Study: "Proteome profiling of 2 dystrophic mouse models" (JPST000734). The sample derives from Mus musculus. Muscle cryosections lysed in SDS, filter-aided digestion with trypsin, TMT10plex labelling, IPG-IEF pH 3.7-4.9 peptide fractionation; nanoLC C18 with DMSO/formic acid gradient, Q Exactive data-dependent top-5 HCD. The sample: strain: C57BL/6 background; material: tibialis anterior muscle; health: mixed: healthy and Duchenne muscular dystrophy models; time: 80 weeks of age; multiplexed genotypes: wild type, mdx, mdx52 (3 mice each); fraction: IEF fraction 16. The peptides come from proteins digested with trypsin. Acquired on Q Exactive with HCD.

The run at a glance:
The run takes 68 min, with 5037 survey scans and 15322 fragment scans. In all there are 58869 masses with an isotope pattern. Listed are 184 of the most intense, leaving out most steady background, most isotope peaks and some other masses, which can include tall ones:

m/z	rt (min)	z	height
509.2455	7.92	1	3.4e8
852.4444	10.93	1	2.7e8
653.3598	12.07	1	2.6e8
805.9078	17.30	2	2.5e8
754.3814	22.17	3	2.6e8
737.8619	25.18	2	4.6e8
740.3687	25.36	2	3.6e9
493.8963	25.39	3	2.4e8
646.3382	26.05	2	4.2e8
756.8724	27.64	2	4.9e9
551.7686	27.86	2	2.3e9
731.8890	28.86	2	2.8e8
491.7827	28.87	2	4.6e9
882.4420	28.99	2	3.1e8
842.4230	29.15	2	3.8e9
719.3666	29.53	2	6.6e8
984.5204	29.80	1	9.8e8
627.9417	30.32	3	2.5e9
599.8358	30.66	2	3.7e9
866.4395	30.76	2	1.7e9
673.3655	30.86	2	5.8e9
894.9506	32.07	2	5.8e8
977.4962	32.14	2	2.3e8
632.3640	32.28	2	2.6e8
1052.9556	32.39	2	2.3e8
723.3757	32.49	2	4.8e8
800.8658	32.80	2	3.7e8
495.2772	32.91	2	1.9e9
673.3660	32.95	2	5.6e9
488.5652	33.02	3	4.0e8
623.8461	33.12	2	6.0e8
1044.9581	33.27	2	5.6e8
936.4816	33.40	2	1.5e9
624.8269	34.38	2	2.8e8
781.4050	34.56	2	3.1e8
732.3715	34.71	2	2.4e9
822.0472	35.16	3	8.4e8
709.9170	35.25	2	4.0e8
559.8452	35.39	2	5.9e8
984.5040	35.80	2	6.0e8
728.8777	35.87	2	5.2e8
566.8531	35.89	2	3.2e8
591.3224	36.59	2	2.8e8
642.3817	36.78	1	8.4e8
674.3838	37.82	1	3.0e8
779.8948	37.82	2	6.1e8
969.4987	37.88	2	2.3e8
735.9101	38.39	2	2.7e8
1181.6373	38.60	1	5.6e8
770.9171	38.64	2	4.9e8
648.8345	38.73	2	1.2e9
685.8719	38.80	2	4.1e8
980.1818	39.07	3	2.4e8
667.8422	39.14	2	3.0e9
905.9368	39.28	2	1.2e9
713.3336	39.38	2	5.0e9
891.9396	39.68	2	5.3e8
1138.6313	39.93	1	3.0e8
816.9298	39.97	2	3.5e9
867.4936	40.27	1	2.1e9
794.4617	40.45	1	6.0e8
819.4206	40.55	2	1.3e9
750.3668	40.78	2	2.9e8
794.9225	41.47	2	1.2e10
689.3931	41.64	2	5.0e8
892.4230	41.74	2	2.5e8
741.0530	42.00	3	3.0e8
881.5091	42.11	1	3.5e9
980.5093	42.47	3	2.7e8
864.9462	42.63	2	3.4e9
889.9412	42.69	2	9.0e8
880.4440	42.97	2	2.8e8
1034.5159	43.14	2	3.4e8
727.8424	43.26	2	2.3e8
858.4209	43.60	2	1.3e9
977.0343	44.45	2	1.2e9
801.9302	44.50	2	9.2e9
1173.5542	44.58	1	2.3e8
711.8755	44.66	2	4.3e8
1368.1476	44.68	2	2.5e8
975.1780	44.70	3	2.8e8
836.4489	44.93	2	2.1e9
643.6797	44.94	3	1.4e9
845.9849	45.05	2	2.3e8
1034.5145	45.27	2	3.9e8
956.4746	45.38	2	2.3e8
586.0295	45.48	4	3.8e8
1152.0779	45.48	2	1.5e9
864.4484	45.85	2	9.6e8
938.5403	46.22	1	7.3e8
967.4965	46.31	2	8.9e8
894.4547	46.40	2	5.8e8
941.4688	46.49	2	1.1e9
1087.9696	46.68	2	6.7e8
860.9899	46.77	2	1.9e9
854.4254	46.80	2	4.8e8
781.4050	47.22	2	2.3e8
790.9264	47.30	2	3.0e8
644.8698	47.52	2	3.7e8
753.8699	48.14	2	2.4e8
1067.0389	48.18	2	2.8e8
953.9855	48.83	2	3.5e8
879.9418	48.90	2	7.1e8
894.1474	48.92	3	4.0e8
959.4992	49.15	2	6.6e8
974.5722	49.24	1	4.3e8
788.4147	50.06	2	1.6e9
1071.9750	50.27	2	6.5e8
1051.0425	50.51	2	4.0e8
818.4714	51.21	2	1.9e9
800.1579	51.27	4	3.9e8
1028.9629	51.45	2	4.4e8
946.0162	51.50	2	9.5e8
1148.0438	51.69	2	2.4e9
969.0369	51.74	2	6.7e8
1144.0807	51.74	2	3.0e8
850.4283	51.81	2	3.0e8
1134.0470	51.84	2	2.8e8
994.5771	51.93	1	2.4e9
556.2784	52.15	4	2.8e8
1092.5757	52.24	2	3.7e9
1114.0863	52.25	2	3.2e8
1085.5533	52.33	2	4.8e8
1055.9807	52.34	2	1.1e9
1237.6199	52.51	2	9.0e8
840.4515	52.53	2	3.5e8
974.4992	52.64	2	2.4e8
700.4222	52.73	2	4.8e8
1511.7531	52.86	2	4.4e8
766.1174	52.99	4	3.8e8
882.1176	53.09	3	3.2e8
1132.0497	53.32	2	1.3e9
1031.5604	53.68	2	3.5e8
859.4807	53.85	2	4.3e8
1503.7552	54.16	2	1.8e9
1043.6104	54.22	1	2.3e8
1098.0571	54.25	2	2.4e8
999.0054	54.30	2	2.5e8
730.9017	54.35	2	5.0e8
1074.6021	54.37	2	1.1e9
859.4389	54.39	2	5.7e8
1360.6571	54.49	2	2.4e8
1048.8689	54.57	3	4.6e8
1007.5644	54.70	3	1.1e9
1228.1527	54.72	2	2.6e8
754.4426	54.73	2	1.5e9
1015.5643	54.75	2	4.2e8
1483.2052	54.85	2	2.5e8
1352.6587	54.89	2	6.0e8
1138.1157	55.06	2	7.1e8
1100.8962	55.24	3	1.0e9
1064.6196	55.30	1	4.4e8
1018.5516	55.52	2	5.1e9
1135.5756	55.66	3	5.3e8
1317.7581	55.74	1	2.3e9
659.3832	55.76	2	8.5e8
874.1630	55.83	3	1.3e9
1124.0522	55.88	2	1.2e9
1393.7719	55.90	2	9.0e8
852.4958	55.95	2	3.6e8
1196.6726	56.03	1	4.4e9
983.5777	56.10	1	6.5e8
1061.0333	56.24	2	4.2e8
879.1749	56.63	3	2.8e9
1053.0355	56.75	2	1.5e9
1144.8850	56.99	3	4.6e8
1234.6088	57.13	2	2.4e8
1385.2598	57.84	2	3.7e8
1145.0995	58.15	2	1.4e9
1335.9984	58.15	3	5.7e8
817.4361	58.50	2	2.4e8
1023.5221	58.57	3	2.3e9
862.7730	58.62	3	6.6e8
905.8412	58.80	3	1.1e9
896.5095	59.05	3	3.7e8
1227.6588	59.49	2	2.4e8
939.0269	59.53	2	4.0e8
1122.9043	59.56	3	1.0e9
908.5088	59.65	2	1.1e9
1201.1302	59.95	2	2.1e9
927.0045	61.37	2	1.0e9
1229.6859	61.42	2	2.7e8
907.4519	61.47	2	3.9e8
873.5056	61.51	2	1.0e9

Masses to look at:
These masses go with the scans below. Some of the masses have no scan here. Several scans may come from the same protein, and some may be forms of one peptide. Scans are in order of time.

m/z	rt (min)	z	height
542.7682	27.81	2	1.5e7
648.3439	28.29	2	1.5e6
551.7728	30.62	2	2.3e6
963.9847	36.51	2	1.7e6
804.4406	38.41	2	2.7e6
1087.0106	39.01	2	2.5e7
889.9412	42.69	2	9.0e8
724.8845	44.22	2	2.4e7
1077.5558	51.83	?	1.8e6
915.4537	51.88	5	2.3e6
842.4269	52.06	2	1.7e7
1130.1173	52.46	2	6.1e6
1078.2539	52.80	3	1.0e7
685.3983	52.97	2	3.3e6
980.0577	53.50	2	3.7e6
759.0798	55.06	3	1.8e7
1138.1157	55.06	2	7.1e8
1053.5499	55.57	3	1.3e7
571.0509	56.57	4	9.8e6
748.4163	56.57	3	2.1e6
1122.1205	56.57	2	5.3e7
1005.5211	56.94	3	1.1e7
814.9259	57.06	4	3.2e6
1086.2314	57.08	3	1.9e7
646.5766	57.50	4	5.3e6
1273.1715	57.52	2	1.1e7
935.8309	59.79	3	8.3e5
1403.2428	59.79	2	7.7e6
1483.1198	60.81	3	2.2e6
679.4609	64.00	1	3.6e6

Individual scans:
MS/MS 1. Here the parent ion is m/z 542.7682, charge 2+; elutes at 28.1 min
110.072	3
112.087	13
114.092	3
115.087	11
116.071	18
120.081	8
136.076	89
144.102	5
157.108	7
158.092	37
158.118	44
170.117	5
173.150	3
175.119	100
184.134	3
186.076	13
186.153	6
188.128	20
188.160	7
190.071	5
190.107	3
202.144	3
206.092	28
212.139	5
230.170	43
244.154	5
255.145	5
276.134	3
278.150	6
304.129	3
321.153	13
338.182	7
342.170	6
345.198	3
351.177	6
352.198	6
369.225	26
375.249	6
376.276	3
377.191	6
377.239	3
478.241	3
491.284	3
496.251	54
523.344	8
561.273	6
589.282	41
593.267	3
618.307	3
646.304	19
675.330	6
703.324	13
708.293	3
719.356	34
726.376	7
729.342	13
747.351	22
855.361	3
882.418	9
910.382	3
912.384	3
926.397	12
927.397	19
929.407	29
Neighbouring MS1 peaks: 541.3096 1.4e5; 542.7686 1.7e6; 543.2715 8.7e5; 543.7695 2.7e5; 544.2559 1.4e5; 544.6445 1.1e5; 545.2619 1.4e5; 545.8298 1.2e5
Assigned peaks: y1 (175.119), Imm-Y (136.076), y4 (496.251), cleaved tag (230.170), b3 (589.282), y1-NH3 (158.092), a5 (719.356), b5 (747.351), b4 (646.304), y2-NH3 (321.153), Imm-R-NH3 (112.087), b5-H2O (729.342), Imm-F (120.081), y1-H2O (157.108), y2 (338.182), y4-H2O (478.241), y6 (708.293), a4 (618.307), y5 (593.267), b1 (377.239)
Suggested sequence: [TMT6plex]-FDD[Dehydrated]GTYR (confidence 0.65); alternatively [TMT6plex]-FD[Dehydrated]DGTYR (confidence 0.25)
These differ only in where the modification sits.
Protein: Titin (Ttn, A2ASS6)

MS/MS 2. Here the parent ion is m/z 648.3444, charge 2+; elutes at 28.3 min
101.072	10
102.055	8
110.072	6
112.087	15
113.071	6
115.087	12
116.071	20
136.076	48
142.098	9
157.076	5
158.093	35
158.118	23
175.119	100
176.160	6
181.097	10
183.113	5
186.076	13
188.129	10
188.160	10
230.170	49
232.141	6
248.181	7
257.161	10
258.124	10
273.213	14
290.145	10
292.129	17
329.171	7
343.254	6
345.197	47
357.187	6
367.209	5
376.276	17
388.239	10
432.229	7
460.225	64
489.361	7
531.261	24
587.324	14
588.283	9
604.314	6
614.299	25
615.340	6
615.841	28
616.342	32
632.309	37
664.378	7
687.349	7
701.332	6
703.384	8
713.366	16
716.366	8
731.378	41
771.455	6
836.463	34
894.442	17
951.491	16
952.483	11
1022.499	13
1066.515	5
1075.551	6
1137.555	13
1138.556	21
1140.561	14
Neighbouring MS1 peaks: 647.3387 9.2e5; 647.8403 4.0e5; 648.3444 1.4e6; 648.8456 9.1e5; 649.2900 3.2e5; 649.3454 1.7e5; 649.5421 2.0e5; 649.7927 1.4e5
Assigned peaks: y1 (175.119), b2 (460.225), cleaved tag (230.170), Imm-Y (136.076), b1 (345.197), b5 (731.378), b4 (632.309), y1-NH3 (158.093), y7 (836.463), b4-H2O (614.299), b3 (531.261), YQ internal (292.129), b6 (894.442), y8 (951.491), b5-H2O (713.366), Imm-R-NH3 (112.087), b7 (1022.499), y2-NH3 (257.161), Imm-Q (101.072), a5 (703.384), y5 (664.378), a2 (432.229), a4 (604.314)
Suggested sequence: [TMT6plex]-DDATVYQVR (confidence 0.99)
Protein: Titin (Ttn, A2ASS6)

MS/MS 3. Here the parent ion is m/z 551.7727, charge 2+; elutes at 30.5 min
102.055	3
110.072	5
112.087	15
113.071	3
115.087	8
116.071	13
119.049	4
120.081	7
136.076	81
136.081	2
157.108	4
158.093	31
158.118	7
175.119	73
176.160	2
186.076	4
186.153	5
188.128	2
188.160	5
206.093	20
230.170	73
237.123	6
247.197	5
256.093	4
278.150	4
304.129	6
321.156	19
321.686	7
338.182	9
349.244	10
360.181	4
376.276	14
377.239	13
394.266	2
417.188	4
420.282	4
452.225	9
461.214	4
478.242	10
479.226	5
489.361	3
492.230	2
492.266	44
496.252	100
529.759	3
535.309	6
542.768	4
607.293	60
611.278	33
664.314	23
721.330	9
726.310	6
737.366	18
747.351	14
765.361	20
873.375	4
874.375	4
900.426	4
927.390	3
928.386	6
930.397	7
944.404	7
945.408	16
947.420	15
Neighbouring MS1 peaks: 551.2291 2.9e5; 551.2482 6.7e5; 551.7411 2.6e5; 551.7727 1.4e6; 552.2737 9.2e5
Assigned peaks: y4 (496.252), Imm-Y (136.076), cleaved tag (230.170), y1 (175.119), b3 (607.293), b2 (492.266), y5 (611.278), y1-NH3 (158.093), b4 (664.314), b5 (765.361), y2-NH3 (321.156), a5 (737.366), Imm-R-NH3 (112.087), b5-H2O (747.351), b1 (377.239), a1 (349.244), y4-H2O (478.242), y2 (338.182), Imm-F (120.081), y6 (726.310), y4-NH3 (479.226), y1-H2O (157.108), parent-H2O++ (542.768)
Suggested sequence: [TMT6plex]-FDDGTYR (confidence 0.99)
Protein: Titin (Ttn, A2ASS6)

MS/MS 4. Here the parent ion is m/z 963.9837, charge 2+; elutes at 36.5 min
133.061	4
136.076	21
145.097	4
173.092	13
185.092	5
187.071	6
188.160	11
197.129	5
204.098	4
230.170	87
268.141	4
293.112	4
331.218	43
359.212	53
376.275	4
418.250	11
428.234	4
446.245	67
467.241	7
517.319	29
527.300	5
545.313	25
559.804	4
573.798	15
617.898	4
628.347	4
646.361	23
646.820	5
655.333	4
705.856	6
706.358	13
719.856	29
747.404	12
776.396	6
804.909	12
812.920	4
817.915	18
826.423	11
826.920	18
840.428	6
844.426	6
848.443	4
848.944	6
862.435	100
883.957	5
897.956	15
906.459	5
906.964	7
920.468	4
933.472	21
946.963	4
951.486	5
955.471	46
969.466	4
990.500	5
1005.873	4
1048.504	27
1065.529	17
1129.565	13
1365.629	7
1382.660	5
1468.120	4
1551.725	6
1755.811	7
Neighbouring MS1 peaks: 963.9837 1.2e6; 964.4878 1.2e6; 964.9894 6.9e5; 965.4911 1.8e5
Assigned peaks: b6 (862.435), cleaved tag (230.170), b2 (446.245), b1 (359.212), parent-NH3++ (955.471), a1 (331.218), a3 (517.319), b11++ (719.856), y10-NH3 (1048.504), b3 (545.313), b4 (646.361), Imm-Y (136.076), b7 (933.472), b13++ (826.920), b13-H2O++ (817.915), y10 (1065.529), b9++ (573.798), b15++ (897.956), b9-NH3 (1129.565), TA internal (173.092), b5 (747.404), a2 (418.250), y13-NH3 (1365.629), y2-NH3 (187.071), b6-H2O (844.426), y15-NH3 (1551.725), b12++ (776.396), b8 (990.500), b10-NH3++ (646.820), y13 (1382.660), b3-H2O (527.300), b2-H2O (428.234), y1 (133.061), b10++ (655.333), YE internal (293.112), y2 (204.098), b4-H2O (628.347), TA-CO internal (145.097)
Suggested sequence: [TMT6plex]-ESVTTDAGRYEITAAN (confidence 0.99)
Protein: Titin (Ttn, A2ASS6)

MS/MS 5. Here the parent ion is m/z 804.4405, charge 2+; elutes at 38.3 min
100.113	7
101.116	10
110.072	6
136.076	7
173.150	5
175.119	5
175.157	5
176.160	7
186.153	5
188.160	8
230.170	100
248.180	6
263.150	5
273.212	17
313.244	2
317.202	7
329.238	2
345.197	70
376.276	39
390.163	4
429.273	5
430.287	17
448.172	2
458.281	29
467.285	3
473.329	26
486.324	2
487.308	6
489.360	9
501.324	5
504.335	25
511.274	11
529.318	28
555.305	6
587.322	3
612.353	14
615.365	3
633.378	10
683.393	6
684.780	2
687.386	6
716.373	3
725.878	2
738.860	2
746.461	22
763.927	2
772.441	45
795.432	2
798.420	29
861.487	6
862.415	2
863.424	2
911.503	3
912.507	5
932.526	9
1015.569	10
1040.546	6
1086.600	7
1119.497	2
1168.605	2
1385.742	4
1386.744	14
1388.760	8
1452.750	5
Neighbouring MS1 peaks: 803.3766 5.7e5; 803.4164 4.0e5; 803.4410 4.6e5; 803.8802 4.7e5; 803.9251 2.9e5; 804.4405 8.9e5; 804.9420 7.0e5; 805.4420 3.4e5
Assigned peaks: cleaved tag (230.170), b1 (345.197), parent-CH4SO++ (772.441), y1 (376.276), b2 (458.281), b6-CH4SO (798.420), b3 (529.318), y2 (504.335), y4 (746.461), a2 (430.287), b4-CH4SO (612.353), y3 (633.378), y7-CH4SO (1015.569), y6 (932.526), y8-CH4SO (1086.600), a1 (317.202), b5-CH4SO (683.393), y2-NH3 (487.308), y5 (861.487), b8-CH4SO (1040.546), a3 (501.324), y3-H2O (615.365), b7-CH4SO (911.503), b9-CH4SO (1168.605), b6 13C (863.424), parent-H2O++ (795.432), b6 (862.415), y2-H2O (486.324)
Suggested sequence: [TMT6plex]-DLAM[Oxidation]ADLEQK[TMT6plex] (confidence 0.99)
Protein: TNF receptor-associated factor 2 (Traf2, P39429)

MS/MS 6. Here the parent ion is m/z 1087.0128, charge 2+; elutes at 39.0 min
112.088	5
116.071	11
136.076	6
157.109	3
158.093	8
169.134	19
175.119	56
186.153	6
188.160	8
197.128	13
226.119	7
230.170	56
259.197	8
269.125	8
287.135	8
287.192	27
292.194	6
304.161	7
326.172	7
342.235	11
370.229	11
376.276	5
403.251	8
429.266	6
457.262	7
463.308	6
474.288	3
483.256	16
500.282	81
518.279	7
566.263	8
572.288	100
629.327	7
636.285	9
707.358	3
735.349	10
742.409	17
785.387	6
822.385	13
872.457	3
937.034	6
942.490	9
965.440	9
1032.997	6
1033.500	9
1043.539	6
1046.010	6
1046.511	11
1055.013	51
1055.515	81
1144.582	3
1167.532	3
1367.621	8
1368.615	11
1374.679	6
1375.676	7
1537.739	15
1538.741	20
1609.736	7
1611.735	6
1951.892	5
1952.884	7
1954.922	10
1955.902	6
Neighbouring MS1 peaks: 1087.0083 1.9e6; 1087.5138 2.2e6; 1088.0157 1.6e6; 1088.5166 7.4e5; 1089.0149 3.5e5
Assigned peaks: b4-CH4SO (572.288), parent-CH4SO++ 13C (1055.515), y4 (500.282), y1 (175.119), cleaved tag (230.170), parent-CH4SO++ (1055.013), b1 (287.192), y13 13C (1538.741), y6 (742.409), y4-NH3 (483.256), y13 (1537.739), b6-CH4SO (822.385), b2-CH4SO (370.229), b11-CH4SO 13C (1368.615), b5-CH4SO (735.349), y8 (942.490), b4 (636.285), b7-CH4SO (965.440), y1-NH3 (158.093), a1 (259.197), y2-NH3 (287.135), b11-CH4SO (1367.621), y5 (629.327), y2 (304.161), b13-CH4SO (1609.736), EPV internal (326.172), b3-CH4SO (457.262), y12 13C (1375.676), y9 (1043.539), y12 (1374.679), Imm-Y (136.076), Imm-R-NH3 (112.088), y10 (1144.582), b9-CH4SO (1167.532), y1-H2O (157.109)
Suggested sequence: [TMT6plex]-GM[Oxidation]SDYSE[Methyl]TTAEIEPVER (confidence 0.85)
Protein: Titin (Ttn, A2ASS6)

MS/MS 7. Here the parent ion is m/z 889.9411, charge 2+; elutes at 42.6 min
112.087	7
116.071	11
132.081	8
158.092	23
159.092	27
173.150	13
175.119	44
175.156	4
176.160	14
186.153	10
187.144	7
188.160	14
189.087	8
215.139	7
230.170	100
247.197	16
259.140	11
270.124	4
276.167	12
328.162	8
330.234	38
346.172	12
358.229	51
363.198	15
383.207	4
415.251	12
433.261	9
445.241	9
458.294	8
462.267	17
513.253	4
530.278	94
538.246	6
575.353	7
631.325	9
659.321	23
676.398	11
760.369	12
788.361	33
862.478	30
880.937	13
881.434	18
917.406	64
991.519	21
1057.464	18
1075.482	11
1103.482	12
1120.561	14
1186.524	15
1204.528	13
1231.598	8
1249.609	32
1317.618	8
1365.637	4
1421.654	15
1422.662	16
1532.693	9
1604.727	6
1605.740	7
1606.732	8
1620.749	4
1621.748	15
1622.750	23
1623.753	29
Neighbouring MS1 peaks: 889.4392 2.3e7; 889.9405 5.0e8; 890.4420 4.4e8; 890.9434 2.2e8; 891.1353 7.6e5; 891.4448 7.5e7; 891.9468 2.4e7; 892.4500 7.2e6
Assigned peaks: cleaved tag (230.170), b3 (530.278), b6 (917.406), b1 (358.229), y1 (175.119), a1 (330.234), b5 (788.361), y10 (1249.609), y7 (862.478), Imm-W (159.092), b4 (659.321), y1-NH3 (158.092), y8 (991.519), parent-NH3++ (881.434), y4 (462.267), y12 13C (1422.662), y3 (363.198), y12 (1421.654), b8-H2O (1186.524), y9 (1120.561), parent-H2O++ (880.937), b8 (1204.528), b7 (1103.482), b2 (415.251), y2 (276.167), y3-NH3 (346.172), a5 (760.369), y2-NH3 (259.140), a7 (1075.482), y6 (676.398), a4 (631.325), y4-NH3 (445.241), b9 (1317.618), y10-H2O (1231.598), ST internal (189.087), Imm-R-NH3 (112.087), TI-CO internal (187.144), TI internal (215.139), y5 (575.353), b3-NH3 (513.253)
Suggested sequence: [TMT6plex]-QGDEEEWTIVSTR (confidence 0.99)
Protein: Titin (Ttn, A2ASS6)

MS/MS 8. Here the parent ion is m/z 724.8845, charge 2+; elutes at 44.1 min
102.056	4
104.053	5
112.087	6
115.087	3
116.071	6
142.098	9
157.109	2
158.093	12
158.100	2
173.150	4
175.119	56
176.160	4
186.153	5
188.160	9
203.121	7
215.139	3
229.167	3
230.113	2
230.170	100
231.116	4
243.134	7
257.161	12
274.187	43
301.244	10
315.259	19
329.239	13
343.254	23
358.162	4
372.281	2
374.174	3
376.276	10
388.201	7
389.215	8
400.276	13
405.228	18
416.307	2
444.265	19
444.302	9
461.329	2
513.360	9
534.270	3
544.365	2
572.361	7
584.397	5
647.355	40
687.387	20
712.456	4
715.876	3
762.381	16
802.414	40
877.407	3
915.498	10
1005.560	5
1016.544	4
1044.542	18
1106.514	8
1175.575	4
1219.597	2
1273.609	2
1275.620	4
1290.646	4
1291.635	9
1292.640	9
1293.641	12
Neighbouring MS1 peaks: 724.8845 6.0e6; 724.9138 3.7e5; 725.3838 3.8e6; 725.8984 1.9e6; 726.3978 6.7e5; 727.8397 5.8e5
Assigned peaks: cleaved tag (230.170), y1 (175.119), y2 (274.187), b5 (802.414), y5 (647.355), b1 (343.254), b4 (687.387), a1 (315.259), y3 (405.228), b7 (1044.542), y6 (762.381), y1-NH3 (158.093), y2-NH3 (257.161), b6 (915.498), b2 (444.302), y9 (1106.514), LE internal (243.134), MV-CO internal (203.121), y3-NH3 (388.201), b3 (572.361), Imm-R-NH3 (112.087), Imm-M (104.053), MV internal (231.116), a7 (1016.544), b8 (1175.575), DLE internal (358.162), Imm-E (102.056), LEM internal (374.174), y4 (534.270), y7 (877.407), parent-H2O++ (715.876), LE-CO internal (215.139), a2 (416.307), TQ internal (230.113), a3 (544.365), y1-H2O (157.109)
Suggested sequence: [TMT6plex]-LTQDDLEMVR (confidence 0.99)
Protein: Titin (Ttn, A2ASS6)

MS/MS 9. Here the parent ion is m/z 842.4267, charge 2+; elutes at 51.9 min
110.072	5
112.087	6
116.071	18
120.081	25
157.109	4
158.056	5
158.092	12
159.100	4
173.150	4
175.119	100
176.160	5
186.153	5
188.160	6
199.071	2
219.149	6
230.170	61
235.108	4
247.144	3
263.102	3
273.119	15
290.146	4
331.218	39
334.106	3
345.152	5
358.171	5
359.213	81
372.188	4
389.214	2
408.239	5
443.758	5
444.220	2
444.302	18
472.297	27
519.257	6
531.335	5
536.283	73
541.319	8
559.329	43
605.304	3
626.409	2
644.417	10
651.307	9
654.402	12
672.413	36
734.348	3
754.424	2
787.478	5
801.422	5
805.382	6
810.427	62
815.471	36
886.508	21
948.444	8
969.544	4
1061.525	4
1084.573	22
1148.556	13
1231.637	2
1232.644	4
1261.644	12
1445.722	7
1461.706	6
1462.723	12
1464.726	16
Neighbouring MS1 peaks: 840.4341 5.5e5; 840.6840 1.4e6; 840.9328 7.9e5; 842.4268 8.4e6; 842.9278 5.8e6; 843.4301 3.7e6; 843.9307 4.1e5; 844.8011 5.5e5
Assigned peaks: y1 (175.119), b1 (359.213), y4 (536.283), parent-CH4SO++ (810.427), cleaved tag (230.170), b3 (559.329), a1 (331.218), b4 (672.413), b5 (815.471), b2 (472.297), Imm-F (120.081), b8-CH4SO (1084.573), b6 (886.508), a2 (444.302), y2-NH3 (273.119), y10-CH4SO (1148.556), b4-H2O (654.402), y11-CH4SO (1261.644), y1-NH3 (158.092), a4 (644.417), y5 (651.307), b3-H2O (541.319), y8-CH4SO (948.444), FV-CO internal (219.149), y7-CH4SO (805.382), Imm-R-NH3 (112.087), y4-NH3 (519.257), a5 (787.478), a3 (531.335), y9-CH4SO (1061.525), y1-H2O (157.109), b7-CH4SO (969.544), DF-CO internal (235.108), y2 (290.146), y3-NH3 (372.188), AM[Oxidation]D internal (334.106), DF internal (263.102), FV internal (247.144), y6-CH4SO (734.348), y3 (389.214), b9-CH4SO (1231.637)
Suggested sequence: [TMT6plex]-EISLE[Methyl]AM[Oxidation]DFVDR (confidence 0.90)
Protein: Titin (Ttn, A2ASS6)

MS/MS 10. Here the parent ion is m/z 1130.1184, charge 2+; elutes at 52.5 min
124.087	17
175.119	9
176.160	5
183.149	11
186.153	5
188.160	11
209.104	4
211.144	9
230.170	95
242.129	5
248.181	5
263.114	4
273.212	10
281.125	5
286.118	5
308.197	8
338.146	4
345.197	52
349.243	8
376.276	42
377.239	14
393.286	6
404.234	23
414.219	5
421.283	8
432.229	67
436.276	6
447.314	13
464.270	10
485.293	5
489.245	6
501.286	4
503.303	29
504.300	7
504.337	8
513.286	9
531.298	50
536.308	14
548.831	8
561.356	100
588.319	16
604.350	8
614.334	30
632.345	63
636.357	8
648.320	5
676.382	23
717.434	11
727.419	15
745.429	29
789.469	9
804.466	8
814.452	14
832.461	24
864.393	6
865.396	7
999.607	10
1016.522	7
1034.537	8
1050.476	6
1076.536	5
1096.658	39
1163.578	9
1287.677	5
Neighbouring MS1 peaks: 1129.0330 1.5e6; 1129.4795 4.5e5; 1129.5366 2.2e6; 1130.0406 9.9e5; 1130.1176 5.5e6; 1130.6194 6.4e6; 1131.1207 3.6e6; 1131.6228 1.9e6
Assigned peaks: y4 (561.356), cleaved tag (230.170), b2 (432.229), b4 (632.345), b1 (345.197), b3 (531.298), y1 (376.276), y9 (1096.658), b4-H2O (614.334), b5 (745.429), a3 (503.303), b6 (832.461), y5 (676.382), a2 (404.234), b5-H2O (727.419), PPLID internal (536.308), y13++ (814.452), y2 (447.314), PL-CO internal (183.149), a5 (717.434), y8 (999.607), PL internal (211.144), b3-H2O (513.286), b8 (1163.578), y6 (789.469), b7 (1034.537), a6 (804.466), y3 (504.337), PPL internal (308.197), PPLI internal (421.283), y10-H2O++ (604.350), y9++ (548.831), b7-H2O (1016.522), b2-H2O (414.219)
Suggested sequence: [TMT6plex]-DSVTLSW[Oxidation]EPPLIDGGAK[TMT6plex] (confidence 0.90)
Protein: Titin (Ttn, A2ASS6)

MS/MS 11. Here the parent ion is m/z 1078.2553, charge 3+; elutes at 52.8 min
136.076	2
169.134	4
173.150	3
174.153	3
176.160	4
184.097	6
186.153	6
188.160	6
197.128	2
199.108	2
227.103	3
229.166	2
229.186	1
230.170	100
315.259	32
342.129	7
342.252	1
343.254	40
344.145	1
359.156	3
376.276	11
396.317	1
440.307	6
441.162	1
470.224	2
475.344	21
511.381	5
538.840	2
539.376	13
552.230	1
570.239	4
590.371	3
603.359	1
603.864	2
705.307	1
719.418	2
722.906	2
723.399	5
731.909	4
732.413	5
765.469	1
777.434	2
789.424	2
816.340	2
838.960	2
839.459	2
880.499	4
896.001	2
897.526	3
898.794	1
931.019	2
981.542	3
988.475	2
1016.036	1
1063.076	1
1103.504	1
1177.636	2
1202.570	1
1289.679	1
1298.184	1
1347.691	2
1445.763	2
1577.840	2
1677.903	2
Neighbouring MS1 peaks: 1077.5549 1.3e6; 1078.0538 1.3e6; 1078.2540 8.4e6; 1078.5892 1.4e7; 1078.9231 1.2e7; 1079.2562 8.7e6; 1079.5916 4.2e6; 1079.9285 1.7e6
Assigned peaks: cleaved tag (230.170), b1 (343.254), a1 (315.259), y2 (475.344), b3 (539.376), y1 (376.276), PED internal (342.129), b2 (440.307), y8-NH3++ (723.399), y8++ 13C (732.413), a3 (511.381), PEDK[Succinyl] internal (570.239), y8++ (731.909), PV-CO internal (169.134), b6 (880.499), y3 (590.371), PE internal (227.103), y13++ (981.542), y5++ (538.840), y10++ 13C (839.459), PE-CO internal (199.108), y20++ (1445.763), Imm-Y (136.076), y18++ (1347.691), y4 (719.418), y9++ (789.424), y12++ (931.019), y6++ 13C (603.864), PV internal (197.128), y10++ (838.960), y8-H2O++ (722.906), y9 (1577.840), y6++ (603.359), DK[Succinyl] internal (344.145), y14++ (1063.076), b5 (765.469), y18+++ (898.794)
Suggested sequence: [TMT6plex]-IPVPEDK[Succinyl]YTALVDQEEK[TMT6plex]EDVK[TMT6plex] (confidence 0.90)
Protein: ATP synthase peripheral stalk subunit d, mitochondrial (Atp5pd, Q9DCX2)

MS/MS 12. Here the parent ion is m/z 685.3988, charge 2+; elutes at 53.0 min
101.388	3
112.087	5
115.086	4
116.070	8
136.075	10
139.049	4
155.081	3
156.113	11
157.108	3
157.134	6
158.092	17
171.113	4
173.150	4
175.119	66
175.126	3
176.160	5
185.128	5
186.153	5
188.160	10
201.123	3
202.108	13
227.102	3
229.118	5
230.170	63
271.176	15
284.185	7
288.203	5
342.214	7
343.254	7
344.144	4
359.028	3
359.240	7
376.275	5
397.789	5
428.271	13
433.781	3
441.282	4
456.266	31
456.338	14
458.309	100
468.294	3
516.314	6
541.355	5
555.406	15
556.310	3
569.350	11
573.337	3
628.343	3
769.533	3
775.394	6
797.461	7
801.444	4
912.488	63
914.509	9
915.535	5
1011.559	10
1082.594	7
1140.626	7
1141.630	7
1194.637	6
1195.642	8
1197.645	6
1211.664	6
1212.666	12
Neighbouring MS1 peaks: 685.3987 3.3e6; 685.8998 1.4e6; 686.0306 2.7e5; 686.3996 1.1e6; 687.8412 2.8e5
Assigned peaks: y4 (458.309), y1 (175.119), b6 (912.488), cleaved tag (230.170), b2 (456.266), y1-NH3 (158.092), y2-NH3 (271.176), a2 (428.271), b3 (569.350), b7 (1011.559), b8 (1082.594), y3-NH3 (342.214), b5 (797.461), y3 (359.240), AL-CO internal (157.134), Imm-R-NH3 (112.087), ID internal (229.118), AL internal (185.128), y2 (288.203), a3 (541.355), y4-NH3 (441.282), y7 (801.444), VA internal (171.113), DLD internal (344.144), y1-H2O (157.108), ID-CO internal (201.123), y5 (573.337), y5-NH3 (556.310)
Suggested sequence: [TMT6plex]-PEIDLDVALR (confidence 0.99)
Protein: Titin (Ttn, A2ASS6)

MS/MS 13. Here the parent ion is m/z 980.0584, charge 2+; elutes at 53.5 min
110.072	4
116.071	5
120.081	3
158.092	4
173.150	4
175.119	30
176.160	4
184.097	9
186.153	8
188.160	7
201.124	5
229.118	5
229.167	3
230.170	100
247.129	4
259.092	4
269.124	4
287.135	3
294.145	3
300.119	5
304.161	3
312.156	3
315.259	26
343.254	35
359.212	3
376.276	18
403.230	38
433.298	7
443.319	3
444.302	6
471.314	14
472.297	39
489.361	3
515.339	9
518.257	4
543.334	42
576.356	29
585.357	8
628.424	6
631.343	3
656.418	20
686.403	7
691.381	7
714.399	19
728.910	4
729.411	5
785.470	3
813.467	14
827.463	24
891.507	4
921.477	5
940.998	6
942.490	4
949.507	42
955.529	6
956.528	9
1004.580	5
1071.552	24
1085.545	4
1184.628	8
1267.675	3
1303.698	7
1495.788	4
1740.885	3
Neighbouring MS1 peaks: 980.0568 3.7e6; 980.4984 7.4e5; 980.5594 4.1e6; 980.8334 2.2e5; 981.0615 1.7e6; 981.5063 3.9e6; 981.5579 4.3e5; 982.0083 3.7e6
Assigned peaks: cleaved tag (230.170), b3 (543.334), b2 (472.297), b1 (343.254), y3 (576.356), a1 (315.259), b4 (656.418), y1 (376.276), a3 (515.339), y4 (691.381), y2 (433.298), y10 (1303.698), a2 (444.302), b7 (955.529), a4 (628.424), y7 (1004.580), PSD internal (300.119), y6 (891.507)
Suggested sequence: [TMT6plex]-IEALPSDISIDE[Methyl]GK[TMT6plex] (confidence 0.90)
Protein: Titin (Ttn, A2ASS6)

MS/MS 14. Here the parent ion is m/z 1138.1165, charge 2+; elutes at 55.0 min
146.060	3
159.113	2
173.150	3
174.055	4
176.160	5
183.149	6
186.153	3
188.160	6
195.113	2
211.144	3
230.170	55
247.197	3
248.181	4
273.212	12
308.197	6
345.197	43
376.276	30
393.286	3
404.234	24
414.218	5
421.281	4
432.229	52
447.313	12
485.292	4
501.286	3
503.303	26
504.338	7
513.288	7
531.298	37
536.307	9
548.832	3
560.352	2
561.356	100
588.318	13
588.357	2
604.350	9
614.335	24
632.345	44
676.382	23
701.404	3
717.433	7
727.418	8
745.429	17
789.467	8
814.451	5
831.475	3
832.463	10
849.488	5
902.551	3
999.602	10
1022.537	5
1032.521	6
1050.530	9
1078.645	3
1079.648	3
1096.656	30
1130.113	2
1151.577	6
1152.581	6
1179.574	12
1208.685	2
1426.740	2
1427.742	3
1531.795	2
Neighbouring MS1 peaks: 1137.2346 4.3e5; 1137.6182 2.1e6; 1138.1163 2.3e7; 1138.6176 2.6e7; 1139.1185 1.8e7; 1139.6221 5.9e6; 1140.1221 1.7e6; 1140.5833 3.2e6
Compared with scan 10, this peptide measures about 16.00 Da heavier. Shared peaks include that scan's y2, y3, y4, y5, y6, y8, y9 and y9++. Moved by the same mass: that scan's b7 to 1050.530, b8 to 1179.574.
Assigned peaks: y4 (561.356), cleaved tag (230.170), b2 (432.229), b4 (632.345), b1 (345.197), b3 (531.298), y1 (376.276), y9 (1096.656), a3 (503.303), a2 (404.234), b4-H2O (614.335), y5 (676.382), b5 (745.429), y2 (447.313), b8 (1179.574), b6 (832.463), y8 (999.602), y10-H2O++ (604.350), b7 (1050.530), PPLID internal (536.307), b5-H2O (727.418), y6 (789.467), y3 (504.338), a5 (717.433), b3-H2O (513.288), PPL internal (308.197), b7-H2O (1032.521), PL-CO internal (183.149), a8 13C (1152.581), a8 (1151.577), b2-H2O (414.218), b6-H2O (814.451), a7 (1022.537), PPLI internal (421.281), y9-H2O 13C (1079.648), PL internal (211.144), y9++ (548.832), y11-NH3 13C (1427.742), y7 (902.551), y9-H2O (1078.645), y11-NH3 (1426.740), PP internal (195.113)
Suggested sequence: [TMT6plex]-DSVTLSW[Dioxidation]EPPLIDGGAK[TMT6plex] (confidence 0.90)
Protein: Titin (Ttn, A2ASS6)

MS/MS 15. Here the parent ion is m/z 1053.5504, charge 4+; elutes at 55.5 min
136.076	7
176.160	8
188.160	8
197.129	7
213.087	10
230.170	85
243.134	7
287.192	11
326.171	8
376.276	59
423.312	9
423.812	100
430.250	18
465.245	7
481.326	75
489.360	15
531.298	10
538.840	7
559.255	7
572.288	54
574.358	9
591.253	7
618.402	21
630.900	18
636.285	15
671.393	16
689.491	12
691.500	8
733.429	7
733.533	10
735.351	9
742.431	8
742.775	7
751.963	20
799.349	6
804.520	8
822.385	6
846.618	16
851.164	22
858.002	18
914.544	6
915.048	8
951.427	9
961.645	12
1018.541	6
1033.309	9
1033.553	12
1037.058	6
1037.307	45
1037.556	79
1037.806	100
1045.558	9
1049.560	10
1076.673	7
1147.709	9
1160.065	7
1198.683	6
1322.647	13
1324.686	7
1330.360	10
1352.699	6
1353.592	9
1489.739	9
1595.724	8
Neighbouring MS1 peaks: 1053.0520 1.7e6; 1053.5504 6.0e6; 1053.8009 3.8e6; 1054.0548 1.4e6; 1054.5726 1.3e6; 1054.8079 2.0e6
Assigned peaks: y3++ (423.812), parent-CH4SO++++ 13C2 (1037.806), cleaved tag (230.170), parent-CH4SO++++ 13C (1037.556), y4++ (481.326), y1 (376.276), b4-CH4SO (572.288), parent-CH4SO++++ (1037.307), y18+++ (851.164), y9++ (751.963), y7++ (630.900), y11++ (858.002), y3 (846.618), b4 (636.285), y4 (961.645), b1 (287.192), y2 (733.533), b7-CH4SO (951.427), y6++ (574.358), y6 (1147.709), b5-CH4SO (735.351), b11-CH4SO (1353.592), y12++ 13C (915.048), EPV internal (326.171), b13-CH4SO (1595.724), y5 (1076.673), Imm-Y (136.076), y15+++ (742.775), y5++ (538.840), b5 (799.349), b6-CH4SO (822.385), y12++ (914.544)
Suggested sequence: [TMT6plex]-GM[Oxidation]SDYSETTAEIEPVERLEIPDLELADDLK[TMT6plex]K[TMT6plex] picked at isotope +1 (confidence 0.99)
Protein: Titin (Ttn, A2ASS6)

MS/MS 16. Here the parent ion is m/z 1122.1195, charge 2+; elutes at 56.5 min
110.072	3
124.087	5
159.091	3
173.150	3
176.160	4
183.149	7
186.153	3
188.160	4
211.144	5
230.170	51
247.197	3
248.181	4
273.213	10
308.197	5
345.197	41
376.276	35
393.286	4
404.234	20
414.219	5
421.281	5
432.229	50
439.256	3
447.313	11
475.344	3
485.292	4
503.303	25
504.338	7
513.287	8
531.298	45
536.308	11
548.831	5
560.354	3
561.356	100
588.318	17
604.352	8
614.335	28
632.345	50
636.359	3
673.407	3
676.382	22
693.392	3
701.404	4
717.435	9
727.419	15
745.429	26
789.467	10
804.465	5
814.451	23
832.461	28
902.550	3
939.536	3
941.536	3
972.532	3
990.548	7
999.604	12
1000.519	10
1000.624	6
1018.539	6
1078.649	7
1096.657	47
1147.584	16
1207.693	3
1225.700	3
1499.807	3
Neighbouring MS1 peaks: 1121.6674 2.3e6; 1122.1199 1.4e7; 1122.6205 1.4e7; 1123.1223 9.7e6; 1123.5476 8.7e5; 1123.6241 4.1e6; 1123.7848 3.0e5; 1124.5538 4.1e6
Relative to scan 10, the neutral mass is about 16.00 Da lighter. Recurring here: scan 10's y2, y3, y4, y5, y6, y8, y9 and y9++. Shifted by that mass: scan 10's b7 to 1018.539, b8 to 1147.584.
Assigned peaks: y4 (561.356), cleaved tag (230.170), b2 (432.229), b4 (632.345), y9 (1096.657), b3 (531.298), b1 (345.197), y1 (376.276), b6 (832.461), b4-H2O (614.335), b5 (745.429), a3 (503.303), b6-H2O (814.451), y5 (676.382), a2 (404.234), b8 (1147.584), b5-H2O (727.419), y8 (999.604), PPLID internal (536.308), y2 (447.313), y6 (789.467), a5 (717.435), b3-H2O (513.287), y10-H2O++ (604.352), y9-H2O (1078.649), y3 (504.338), PL-CO internal (183.149), a7 (990.548), b7 (1018.539), y9++ (548.831), PPL internal (308.197), PL internal (211.144), PPLI internal (421.281), a6 (804.465), b2-H2O (414.219), Imm-W (159.091), PLID internal (439.256), y7 (902.550), y10 (1225.700), y10-H2O (1207.693)
Suggested sequence: [TMT6plex]-DSVTLSWEPPLIDGGAK[TMT6plex] (confidence 0.99)
Protein: Titin (Ttn, A2ASS6)

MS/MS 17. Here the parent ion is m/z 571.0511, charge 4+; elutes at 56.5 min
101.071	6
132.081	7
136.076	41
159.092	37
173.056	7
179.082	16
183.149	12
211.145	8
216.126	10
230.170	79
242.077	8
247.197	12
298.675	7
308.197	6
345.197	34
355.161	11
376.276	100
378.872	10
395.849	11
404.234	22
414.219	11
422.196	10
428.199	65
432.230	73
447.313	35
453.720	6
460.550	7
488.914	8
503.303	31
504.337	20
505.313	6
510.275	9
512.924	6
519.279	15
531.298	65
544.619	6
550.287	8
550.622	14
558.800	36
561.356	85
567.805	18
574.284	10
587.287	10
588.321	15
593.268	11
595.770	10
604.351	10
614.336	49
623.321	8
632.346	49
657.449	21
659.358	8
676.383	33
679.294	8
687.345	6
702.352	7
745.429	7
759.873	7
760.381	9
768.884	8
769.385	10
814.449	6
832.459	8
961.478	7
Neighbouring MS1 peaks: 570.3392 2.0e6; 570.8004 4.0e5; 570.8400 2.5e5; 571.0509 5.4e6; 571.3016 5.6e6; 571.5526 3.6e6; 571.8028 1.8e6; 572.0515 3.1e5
Relative to scan 16, this peptide measures about 37.95 Da heavier. Recurring here: scan 16's b3, b4, b5, b6, y1, y2, y3 and y4. Shifted by that mass, divided by the ion's charge: that scan's y9++ to 567.805.
Assigned peaks: y1 (376.276), y4 (561.356), cleaved tag (230.170), b2 (432.230), b3 (531.298), b4-H2O (614.336), b4 (632.346), Imm-W (159.092), y9-H2O++ (558.800), y2 (447.313), b1 (345.197), a3 (503.303), a2 (404.234), y3 (504.337), y9++ (567.805), y8++ (519.279), PL-CO internal (183.149), y12++ 13C (769.385), a4 (604.351), y8-H2O++ (510.275), y12-H2O++ 13C (760.381), PL internal (211.145), y10-H2O++ (623.321), b6 (832.459), y12++ (768.884), b5 (745.429), y12-H2O++ (759.873), PPL internal (308.197), b6-H2O (814.449)
Suggested sequence: [TMT6plex]-DSVTLSWEPPLIDGGAK[TMT6plex], carrying a calcium ion in place of two protons (+37.947 Da) at an undetermined site (confidence 0.90)
Protein: Titin (Ttn, A2ASS6)

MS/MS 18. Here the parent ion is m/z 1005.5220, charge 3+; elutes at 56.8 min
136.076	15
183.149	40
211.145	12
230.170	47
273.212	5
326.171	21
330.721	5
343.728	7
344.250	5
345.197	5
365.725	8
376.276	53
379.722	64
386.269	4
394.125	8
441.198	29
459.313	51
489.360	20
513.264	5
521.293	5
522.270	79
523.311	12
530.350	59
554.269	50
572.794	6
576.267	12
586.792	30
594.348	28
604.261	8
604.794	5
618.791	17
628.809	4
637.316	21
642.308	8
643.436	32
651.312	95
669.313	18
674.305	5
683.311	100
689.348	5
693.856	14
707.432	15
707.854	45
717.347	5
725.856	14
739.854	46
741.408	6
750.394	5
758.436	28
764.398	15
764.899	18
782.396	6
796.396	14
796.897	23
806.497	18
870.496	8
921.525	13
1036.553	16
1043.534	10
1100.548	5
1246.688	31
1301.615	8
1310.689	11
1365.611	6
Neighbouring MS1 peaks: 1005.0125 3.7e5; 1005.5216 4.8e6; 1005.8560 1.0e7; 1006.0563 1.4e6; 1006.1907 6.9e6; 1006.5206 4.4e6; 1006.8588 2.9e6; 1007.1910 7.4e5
Assigned peaks: b10++ (683.311), b5++ (379.722), y3-CH4SO (530.350), y1 (376.276), y2-CH4SO (459.313), b8++ (554.269), cleaved tag (230.170), b11++ (739.854), y4-CH4SO (643.436), y9-CH4SO (1246.688), PIDD internal (441.198), b5 (758.436), y3 (594.348), b12++ 13C (796.897), PID internal (326.171), y5-CH4SO (806.497), b9++ (618.791), y7-CH4SO (1036.553), Imm-Y (136.076), y4 (707.432), b12++ (796.396), y6-CH4SO (921.525), y2 (523.311), y9 (1310.689), b8-CH4SO (1043.534), b10-CH4SO (1301.615), PIDDY internal (604.261), y5 (870.496), DDY internal (394.125), b5-NH3 (741.408), b10 (1365.611), y7 (1100.548), PIDDYL internal (717.347), b10-H2O++ (674.305), b1 (386.269)
Suggested sequence: [TMT6plex]-RSLGDM[Oxidation]SDEELLLPIDDYLAM[Oxidation]K[TMT6plex] (confidence 0.99)
Protein: Titin (Ttn, A2ASS6)

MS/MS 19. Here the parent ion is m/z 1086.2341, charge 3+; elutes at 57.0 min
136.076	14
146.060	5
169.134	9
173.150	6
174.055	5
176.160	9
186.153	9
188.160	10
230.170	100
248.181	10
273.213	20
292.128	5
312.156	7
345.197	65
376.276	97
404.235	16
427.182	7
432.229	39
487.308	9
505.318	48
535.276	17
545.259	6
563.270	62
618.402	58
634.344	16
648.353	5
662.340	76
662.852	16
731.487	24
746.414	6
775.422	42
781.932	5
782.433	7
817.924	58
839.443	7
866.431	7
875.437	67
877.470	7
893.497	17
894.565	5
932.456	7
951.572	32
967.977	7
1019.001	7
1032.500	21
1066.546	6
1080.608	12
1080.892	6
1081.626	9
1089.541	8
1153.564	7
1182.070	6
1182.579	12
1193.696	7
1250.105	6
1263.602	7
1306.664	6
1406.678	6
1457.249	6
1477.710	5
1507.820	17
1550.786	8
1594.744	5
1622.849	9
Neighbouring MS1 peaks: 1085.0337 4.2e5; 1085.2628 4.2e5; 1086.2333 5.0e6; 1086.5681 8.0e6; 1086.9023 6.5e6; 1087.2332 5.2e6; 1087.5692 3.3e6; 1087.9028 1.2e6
Assigned peaks: cleaved tag (230.170), y1 (376.276), b4 (662.340), b13++ (875.437), b1 (345.197), b3 (563.270), y3 (618.402), b12++ (817.924), y2 (505.318), b5 (775.422), b2 (432.229), y6 (951.572), y4 (731.487), b17++ (1032.500), a3 (535.276), y12 (1507.820), a2 (404.235), a4 (634.344), Imm-Y (136.076), b20++ 13C (1182.579), y7 (1080.608), y2-H2O (487.308), y13 (1622.849), PVD internal (312.156), PVDD internal (427.182), b16++ (967.977), b13-H2O++ (866.431), b21++ (1263.602), y8 (1193.696), b19++ (1153.564), b15++ (932.456), b9-NH3 (1306.664), b7 (1066.546), b3-H2O (545.259), b20++ (1182.070), TW[Trp->Kynurenin] internal (292.128)
Suggested sequence: [TMT6plex]-DSMVLTW[Trp->Kynurenin]TRPVDDGGAEIEGYILEK[TMT6plex] (confidence 0.85)
Protein: Titin (Ttn, A2ASS6)

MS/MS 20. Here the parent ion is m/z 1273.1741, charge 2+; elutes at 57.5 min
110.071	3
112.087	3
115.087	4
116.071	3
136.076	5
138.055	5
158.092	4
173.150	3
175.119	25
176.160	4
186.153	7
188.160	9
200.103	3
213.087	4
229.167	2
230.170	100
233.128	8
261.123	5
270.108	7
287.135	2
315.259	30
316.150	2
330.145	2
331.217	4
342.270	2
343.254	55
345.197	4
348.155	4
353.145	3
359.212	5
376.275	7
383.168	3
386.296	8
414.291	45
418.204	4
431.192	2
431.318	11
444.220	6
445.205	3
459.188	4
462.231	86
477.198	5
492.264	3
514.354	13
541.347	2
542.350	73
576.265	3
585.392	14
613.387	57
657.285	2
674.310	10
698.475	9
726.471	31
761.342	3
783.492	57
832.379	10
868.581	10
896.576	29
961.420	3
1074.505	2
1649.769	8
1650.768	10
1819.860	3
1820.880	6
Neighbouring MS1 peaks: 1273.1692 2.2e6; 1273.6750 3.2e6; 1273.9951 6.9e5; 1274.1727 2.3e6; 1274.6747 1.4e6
Assigned peaks: cleaved tag (230.170), y4 (462.231), b3 (542.350), b6 (783.492), b4 (613.387), b1 (343.254), b2 (414.291), b5 (726.471), a1 (315.259), b7 (896.576), y1 (175.119), a4 (585.392), a3 (514.354), y8 (832.379), y6 (674.310), y15 13C (1650.768), a7 (868.581), a5 (698.475), a2 (386.296), y15 (1649.769), PY-CO internal (233.128), PDG internal (270.108), y4-H2O (444.220), PY internal (261.123), PYSE internal (477.198), Imm-Y (136.076), PD internal (213.087), y1-NH3 (158.092), PYS internal (348.155), Imm-R-NH3 (112.087), AQ internal (200.103), y4-NH3 (445.205), y7 (761.342), y9 (961.420), y17 (1819.860), PYSEV internal (576.265), SEV internal (316.150), y6-NH3 (657.285), y2-NH3 (287.135), PYS-H2O internal (330.145), y10 (1074.505)
Suggested sequence: [TMT6plex]-LAQALGLPYSEVIEASPDGTER (confidence 0.99)
Protein: Probable leucine--tRNA ligase, mitochondrial (Lars2, Q8VDC0)

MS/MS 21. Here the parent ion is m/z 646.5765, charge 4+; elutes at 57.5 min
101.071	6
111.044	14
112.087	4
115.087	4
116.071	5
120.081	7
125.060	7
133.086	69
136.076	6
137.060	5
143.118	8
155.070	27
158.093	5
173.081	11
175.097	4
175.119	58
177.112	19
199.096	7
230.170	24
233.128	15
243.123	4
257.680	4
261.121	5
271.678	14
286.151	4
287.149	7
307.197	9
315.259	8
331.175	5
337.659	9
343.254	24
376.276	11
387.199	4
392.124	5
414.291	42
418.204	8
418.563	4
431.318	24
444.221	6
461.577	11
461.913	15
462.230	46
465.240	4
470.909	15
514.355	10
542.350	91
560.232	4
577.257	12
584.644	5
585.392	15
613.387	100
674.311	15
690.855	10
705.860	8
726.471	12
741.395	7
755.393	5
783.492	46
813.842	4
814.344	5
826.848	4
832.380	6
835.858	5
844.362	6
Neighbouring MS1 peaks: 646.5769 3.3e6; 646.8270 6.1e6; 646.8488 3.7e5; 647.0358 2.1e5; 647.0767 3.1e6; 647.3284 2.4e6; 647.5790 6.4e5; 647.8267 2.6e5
Compared with scan 20, the neutral mass is about 37.94 Da heavier. The peaks in common include scan 20's b3, b4, b5, b6, y1, y4, y6 and y8.
Assigned peaks: b4 (613.387), b3 (542.350), y1 (175.119), b6 (783.492), y4 (462.230), b2 (414.291), b1 (343.254), cleaved tag (230.170), PY-CO internal (233.128), y6 (674.311), a4 (585.392), y5 (577.257), b5 (726.471), a3 (514.355), y6++ (337.659), a1 (315.259), Imm-Y (136.076), y4-H2O (444.221), y8 (832.380), y15++ (844.362), Imm-Q (101.071), y1-NH3 (158.093), PY internal (261.121), y5-NH3 (560.232), y2-H2O (286.151), y3-H2O (387.199), Imm-R-NH3 (112.087)
Suggested sequence: [TMT6plex]-LAQALGLPYSEVIEASPDGTER, carrying a calcium ion in place of two protons (+37.947 Da) at an undetermined site (confidence 0.90)
Protein: Probable leucine--tRNA ligase, mitochondrial (Lars2, Q8VDC0)

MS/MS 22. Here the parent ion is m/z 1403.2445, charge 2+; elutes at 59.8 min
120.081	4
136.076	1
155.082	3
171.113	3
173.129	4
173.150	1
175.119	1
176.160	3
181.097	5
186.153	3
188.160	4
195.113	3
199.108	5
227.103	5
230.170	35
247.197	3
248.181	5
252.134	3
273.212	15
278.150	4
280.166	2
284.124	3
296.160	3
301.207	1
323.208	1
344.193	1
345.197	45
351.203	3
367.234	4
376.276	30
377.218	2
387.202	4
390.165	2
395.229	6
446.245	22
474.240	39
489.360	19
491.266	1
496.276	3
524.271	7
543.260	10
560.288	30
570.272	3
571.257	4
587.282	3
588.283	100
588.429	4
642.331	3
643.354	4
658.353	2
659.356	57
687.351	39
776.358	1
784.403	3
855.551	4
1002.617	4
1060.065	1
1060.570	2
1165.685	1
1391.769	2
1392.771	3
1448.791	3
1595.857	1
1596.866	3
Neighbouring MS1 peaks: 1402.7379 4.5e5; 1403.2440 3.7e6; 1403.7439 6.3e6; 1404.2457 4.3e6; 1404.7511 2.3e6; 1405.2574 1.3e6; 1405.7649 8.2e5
Assigned peaks: b3 (588.283), a4 (659.356), b1 (345.197), b4 (687.351), b2 (474.240), cleaved tag (230.170), a3 (560.288), y1 (376.276), a2 (446.245), y2 (489.360), PPTVE internal (524.271), VPPT internal (395.229), PE internal (227.103), PT internal (199.108), PT-H2O internal (181.097), b3-NH3 (571.257), PPT-H2O internal (278.150), y6 (855.551), y7 (1002.617), Imm-F (120.081), y3 (588.429), PPT internal (296.160), y11 (1448.791), b3-H2O (570.272), b5 (784.403), PP internal (195.113), GL internal (171.113), GPE internal (284.124), GP internal (155.082), y17++ 13C (1060.570), PEY internal (390.165), y10 (1391.769), y12 (1595.857), y17++ (1060.065), y8 (1165.685), Imm-Y (136.076)
Suggested sequence: [TMT6plex]-DENVPPTVEFGPEYFD[Dehydrated]GLVIK[TMT6plex] (confidence 0.85)
Protein: Titin (Ttn, A2ASS6)

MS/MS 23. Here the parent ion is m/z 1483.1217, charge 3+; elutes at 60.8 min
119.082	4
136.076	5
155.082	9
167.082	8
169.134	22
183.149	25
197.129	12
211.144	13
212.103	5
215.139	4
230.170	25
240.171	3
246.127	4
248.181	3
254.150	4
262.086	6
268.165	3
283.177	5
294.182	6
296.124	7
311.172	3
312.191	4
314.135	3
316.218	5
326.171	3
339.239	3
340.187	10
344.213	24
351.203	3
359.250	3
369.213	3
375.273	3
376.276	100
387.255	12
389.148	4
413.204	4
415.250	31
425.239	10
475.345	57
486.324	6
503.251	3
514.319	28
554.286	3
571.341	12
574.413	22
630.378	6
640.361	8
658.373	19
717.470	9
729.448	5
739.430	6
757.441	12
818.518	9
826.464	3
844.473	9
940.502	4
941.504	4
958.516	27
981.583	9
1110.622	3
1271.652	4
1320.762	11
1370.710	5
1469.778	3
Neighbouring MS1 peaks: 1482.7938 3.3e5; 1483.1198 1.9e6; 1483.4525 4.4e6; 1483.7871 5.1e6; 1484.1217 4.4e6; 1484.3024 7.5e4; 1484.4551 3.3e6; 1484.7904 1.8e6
Assigned peaks: y1 (376.276), y2 (475.345), b2 (415.250), b3 (514.319), b8 (958.516), cleaved tag (230.170), PI-CO internal (183.149), b1 (344.213), y3 (574.413), PV-CO internal (169.134), b5 (658.373), PI internal (211.144), b6 (757.441), PV internal (197.129), a2 (387.255), b4 (571.341), y9 (1320.762), PLE internal (340.187), PVID internal (425.239), b7 (844.473), y5 (818.518), y4 (717.470), y6 (981.583), GP internal (155.082), b5-H2O (640.361), PSE-H2O internal (296.124), b6-H2O (739.430), a5 (630.378), a3 (486.324), PIT-H2O internal (294.182), TC[Carbamidomethyl] internal (262.086), a1 (316.218), Imm-Y (136.076), a6 (729.448), NP internal (212.103), b12 (1370.710), VGP internal (254.150), b8-H2O 13C (941.504), b8-H2O (940.502), IT internal (215.139), PSEV internal (413.204), PIT internal (312.191), C[Carbamidomethyl]ID internal (389.148), b11 (1271.652), PSE internal (314.135), GGPV internal (311.172), y1-NH3 (359.250), b13 (1469.778), GPI internal (268.165), y7 (1110.622), DLP internal (326.171), b7-H2O (826.464), GPIT internal (369.213), PLEY internal (503.251)
Suggested sequence: [TMT6plex]-NAVGSVSNPSEVVGPITC[Carbamidomethyl]IDSYGGPVIDLPLEYTE[Methyl]VVK[TMT6plex] (confidence 0.90)
Protein: Titin (Ttn, A2ASS6)

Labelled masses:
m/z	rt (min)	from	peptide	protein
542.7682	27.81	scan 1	[TMT6plex]-FDD[Dehydrated]GTYR (site uncertain)	Ttn
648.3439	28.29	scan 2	[TMT6plex]-DDATVYQVR	Ttn
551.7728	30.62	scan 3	[TMT6plex]-FDDGTYR	Ttn
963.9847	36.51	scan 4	[TMT6plex]-ESVTTDAGRYEITAAN	Ttn
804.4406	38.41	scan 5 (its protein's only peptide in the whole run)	[TMT6plex]-DLAM[Oxidation]ADLEQK[TMT6plex]	Traf2 (rests on one peptide)
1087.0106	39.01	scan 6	[TMT6plex]-GM[Oxidation]SDYSE[Methyl]TTAEIEPVER	Ttn
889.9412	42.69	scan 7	[TMT6plex]-QGDEEEWTIVSTR	Ttn
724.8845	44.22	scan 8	[TMT6plex]-LTQDDLEMVR	Ttn
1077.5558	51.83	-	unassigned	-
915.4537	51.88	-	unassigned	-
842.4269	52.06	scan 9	[TMT6plex]-EISLE[Methyl]AM[Oxidation]DFVDR	Ttn
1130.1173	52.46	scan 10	[TMT6plex]-DSVTLSW[Oxidation]EPPLIDGGAK[TMT6plex]	Ttn
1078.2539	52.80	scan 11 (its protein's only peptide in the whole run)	[TMT6plex]-IPVPEDK[Succinyl]YTALVDQEEK[TMT6plex]EDVK[TMT6plex]	Atp5pd (rests on one peptide)
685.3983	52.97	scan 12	[TMT6plex]-PEIDLDVALR	Ttn
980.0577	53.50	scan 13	[TMT6plex]-IEALPSDISIDE[Methyl]GK[TMT6plex]	Ttn
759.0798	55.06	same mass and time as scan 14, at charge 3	[TMT6plex]-DSVTLSW[Dioxidation]EPPLIDGGAK[TMT6plex]	Ttn
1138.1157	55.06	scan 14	[TMT6plex]-DSVTLSW[Dioxidation]EPPLIDGGAK[TMT6plex]	Ttn
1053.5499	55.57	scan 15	[TMT6plex]-GM[Oxidation]SDYSETTAEIEPVERLEIPDLELADDLK[TMT6plex]K[TMT6plex] picked at isotope +1	Ttn
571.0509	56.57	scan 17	[TMT6plex]-DSVTLSWEPPLIDGGAK[TMT6plex] plus a calcium ion in place of two protons (+37.947 Da), site not determined	Ttn
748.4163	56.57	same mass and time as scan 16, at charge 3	[TMT6plex]-DSVTLSWEPPLIDGGAK[TMT6plex]	Ttn
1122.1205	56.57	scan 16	[TMT6plex]-DSVTLSWEPPLIDGGAK[TMT6plex]	Ttn
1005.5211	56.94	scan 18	[TMT6plex]-RSLGDM[Oxidation]SDEELLLPIDDYLAM[Oxidation]K[TMT6plex]	Ttn
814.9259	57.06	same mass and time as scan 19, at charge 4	[TMT6plex]-DSMVLTW[Trp->Kynurenin]TRPVDDGGAEIEGYILEK[TMT6plex]	Ttn
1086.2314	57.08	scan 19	[TMT6plex]-DSMVLTW[Trp->Kynurenin]TRPVDDGGAEIEGYILEK[TMT6plex]	Ttn
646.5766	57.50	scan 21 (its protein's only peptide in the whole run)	[TMT6plex]-LAQALGLPYSEVIEASPDGTER plus a calcium ion in place of two protons (+37.947 Da), site not determined	Lars2 (rests on one peptide)
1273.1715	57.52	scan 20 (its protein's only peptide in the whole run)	[TMT6plex]-LAQALGLPYSEVIEASPDGTER	Lars2 (rests on one peptide)
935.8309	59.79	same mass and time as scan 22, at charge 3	[TMT6plex]-DENVPPTVEFGPEYFD[Dehydrated]GLVIK[TMT6plex]	Ttn
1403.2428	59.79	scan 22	[TMT6plex]-DENVPPTVEFGPEYFD[Dehydrated]GLVIK[TMT6plex]	Ttn
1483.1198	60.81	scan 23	[TMT6plex]-NAVGSVSNPSEVVGPITC[Carbamidomethyl]IDSYGGPVIDLPLEYTE[Methyl]VVK[TMT6plex]	Ttn
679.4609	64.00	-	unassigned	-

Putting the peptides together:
- Scans 1, 2, 3, 4, 6, 7, 8, 9, 10, 12, 13, 14, 15, 16, 17, 18, 19, 22 and 23: 15 peptides of Titin (Ttn, A2ASS6). These scans cover residues 26705-26729, 27002-27018, 28327-28342, 28635-28672, 28996-29008, 29058-29067, 29740-29760, 31213-31243, 32784-32792, 33262-33273, 33423-33429, 33844-33853, 33874-33895 and 35120-35133 of its 35213 residues.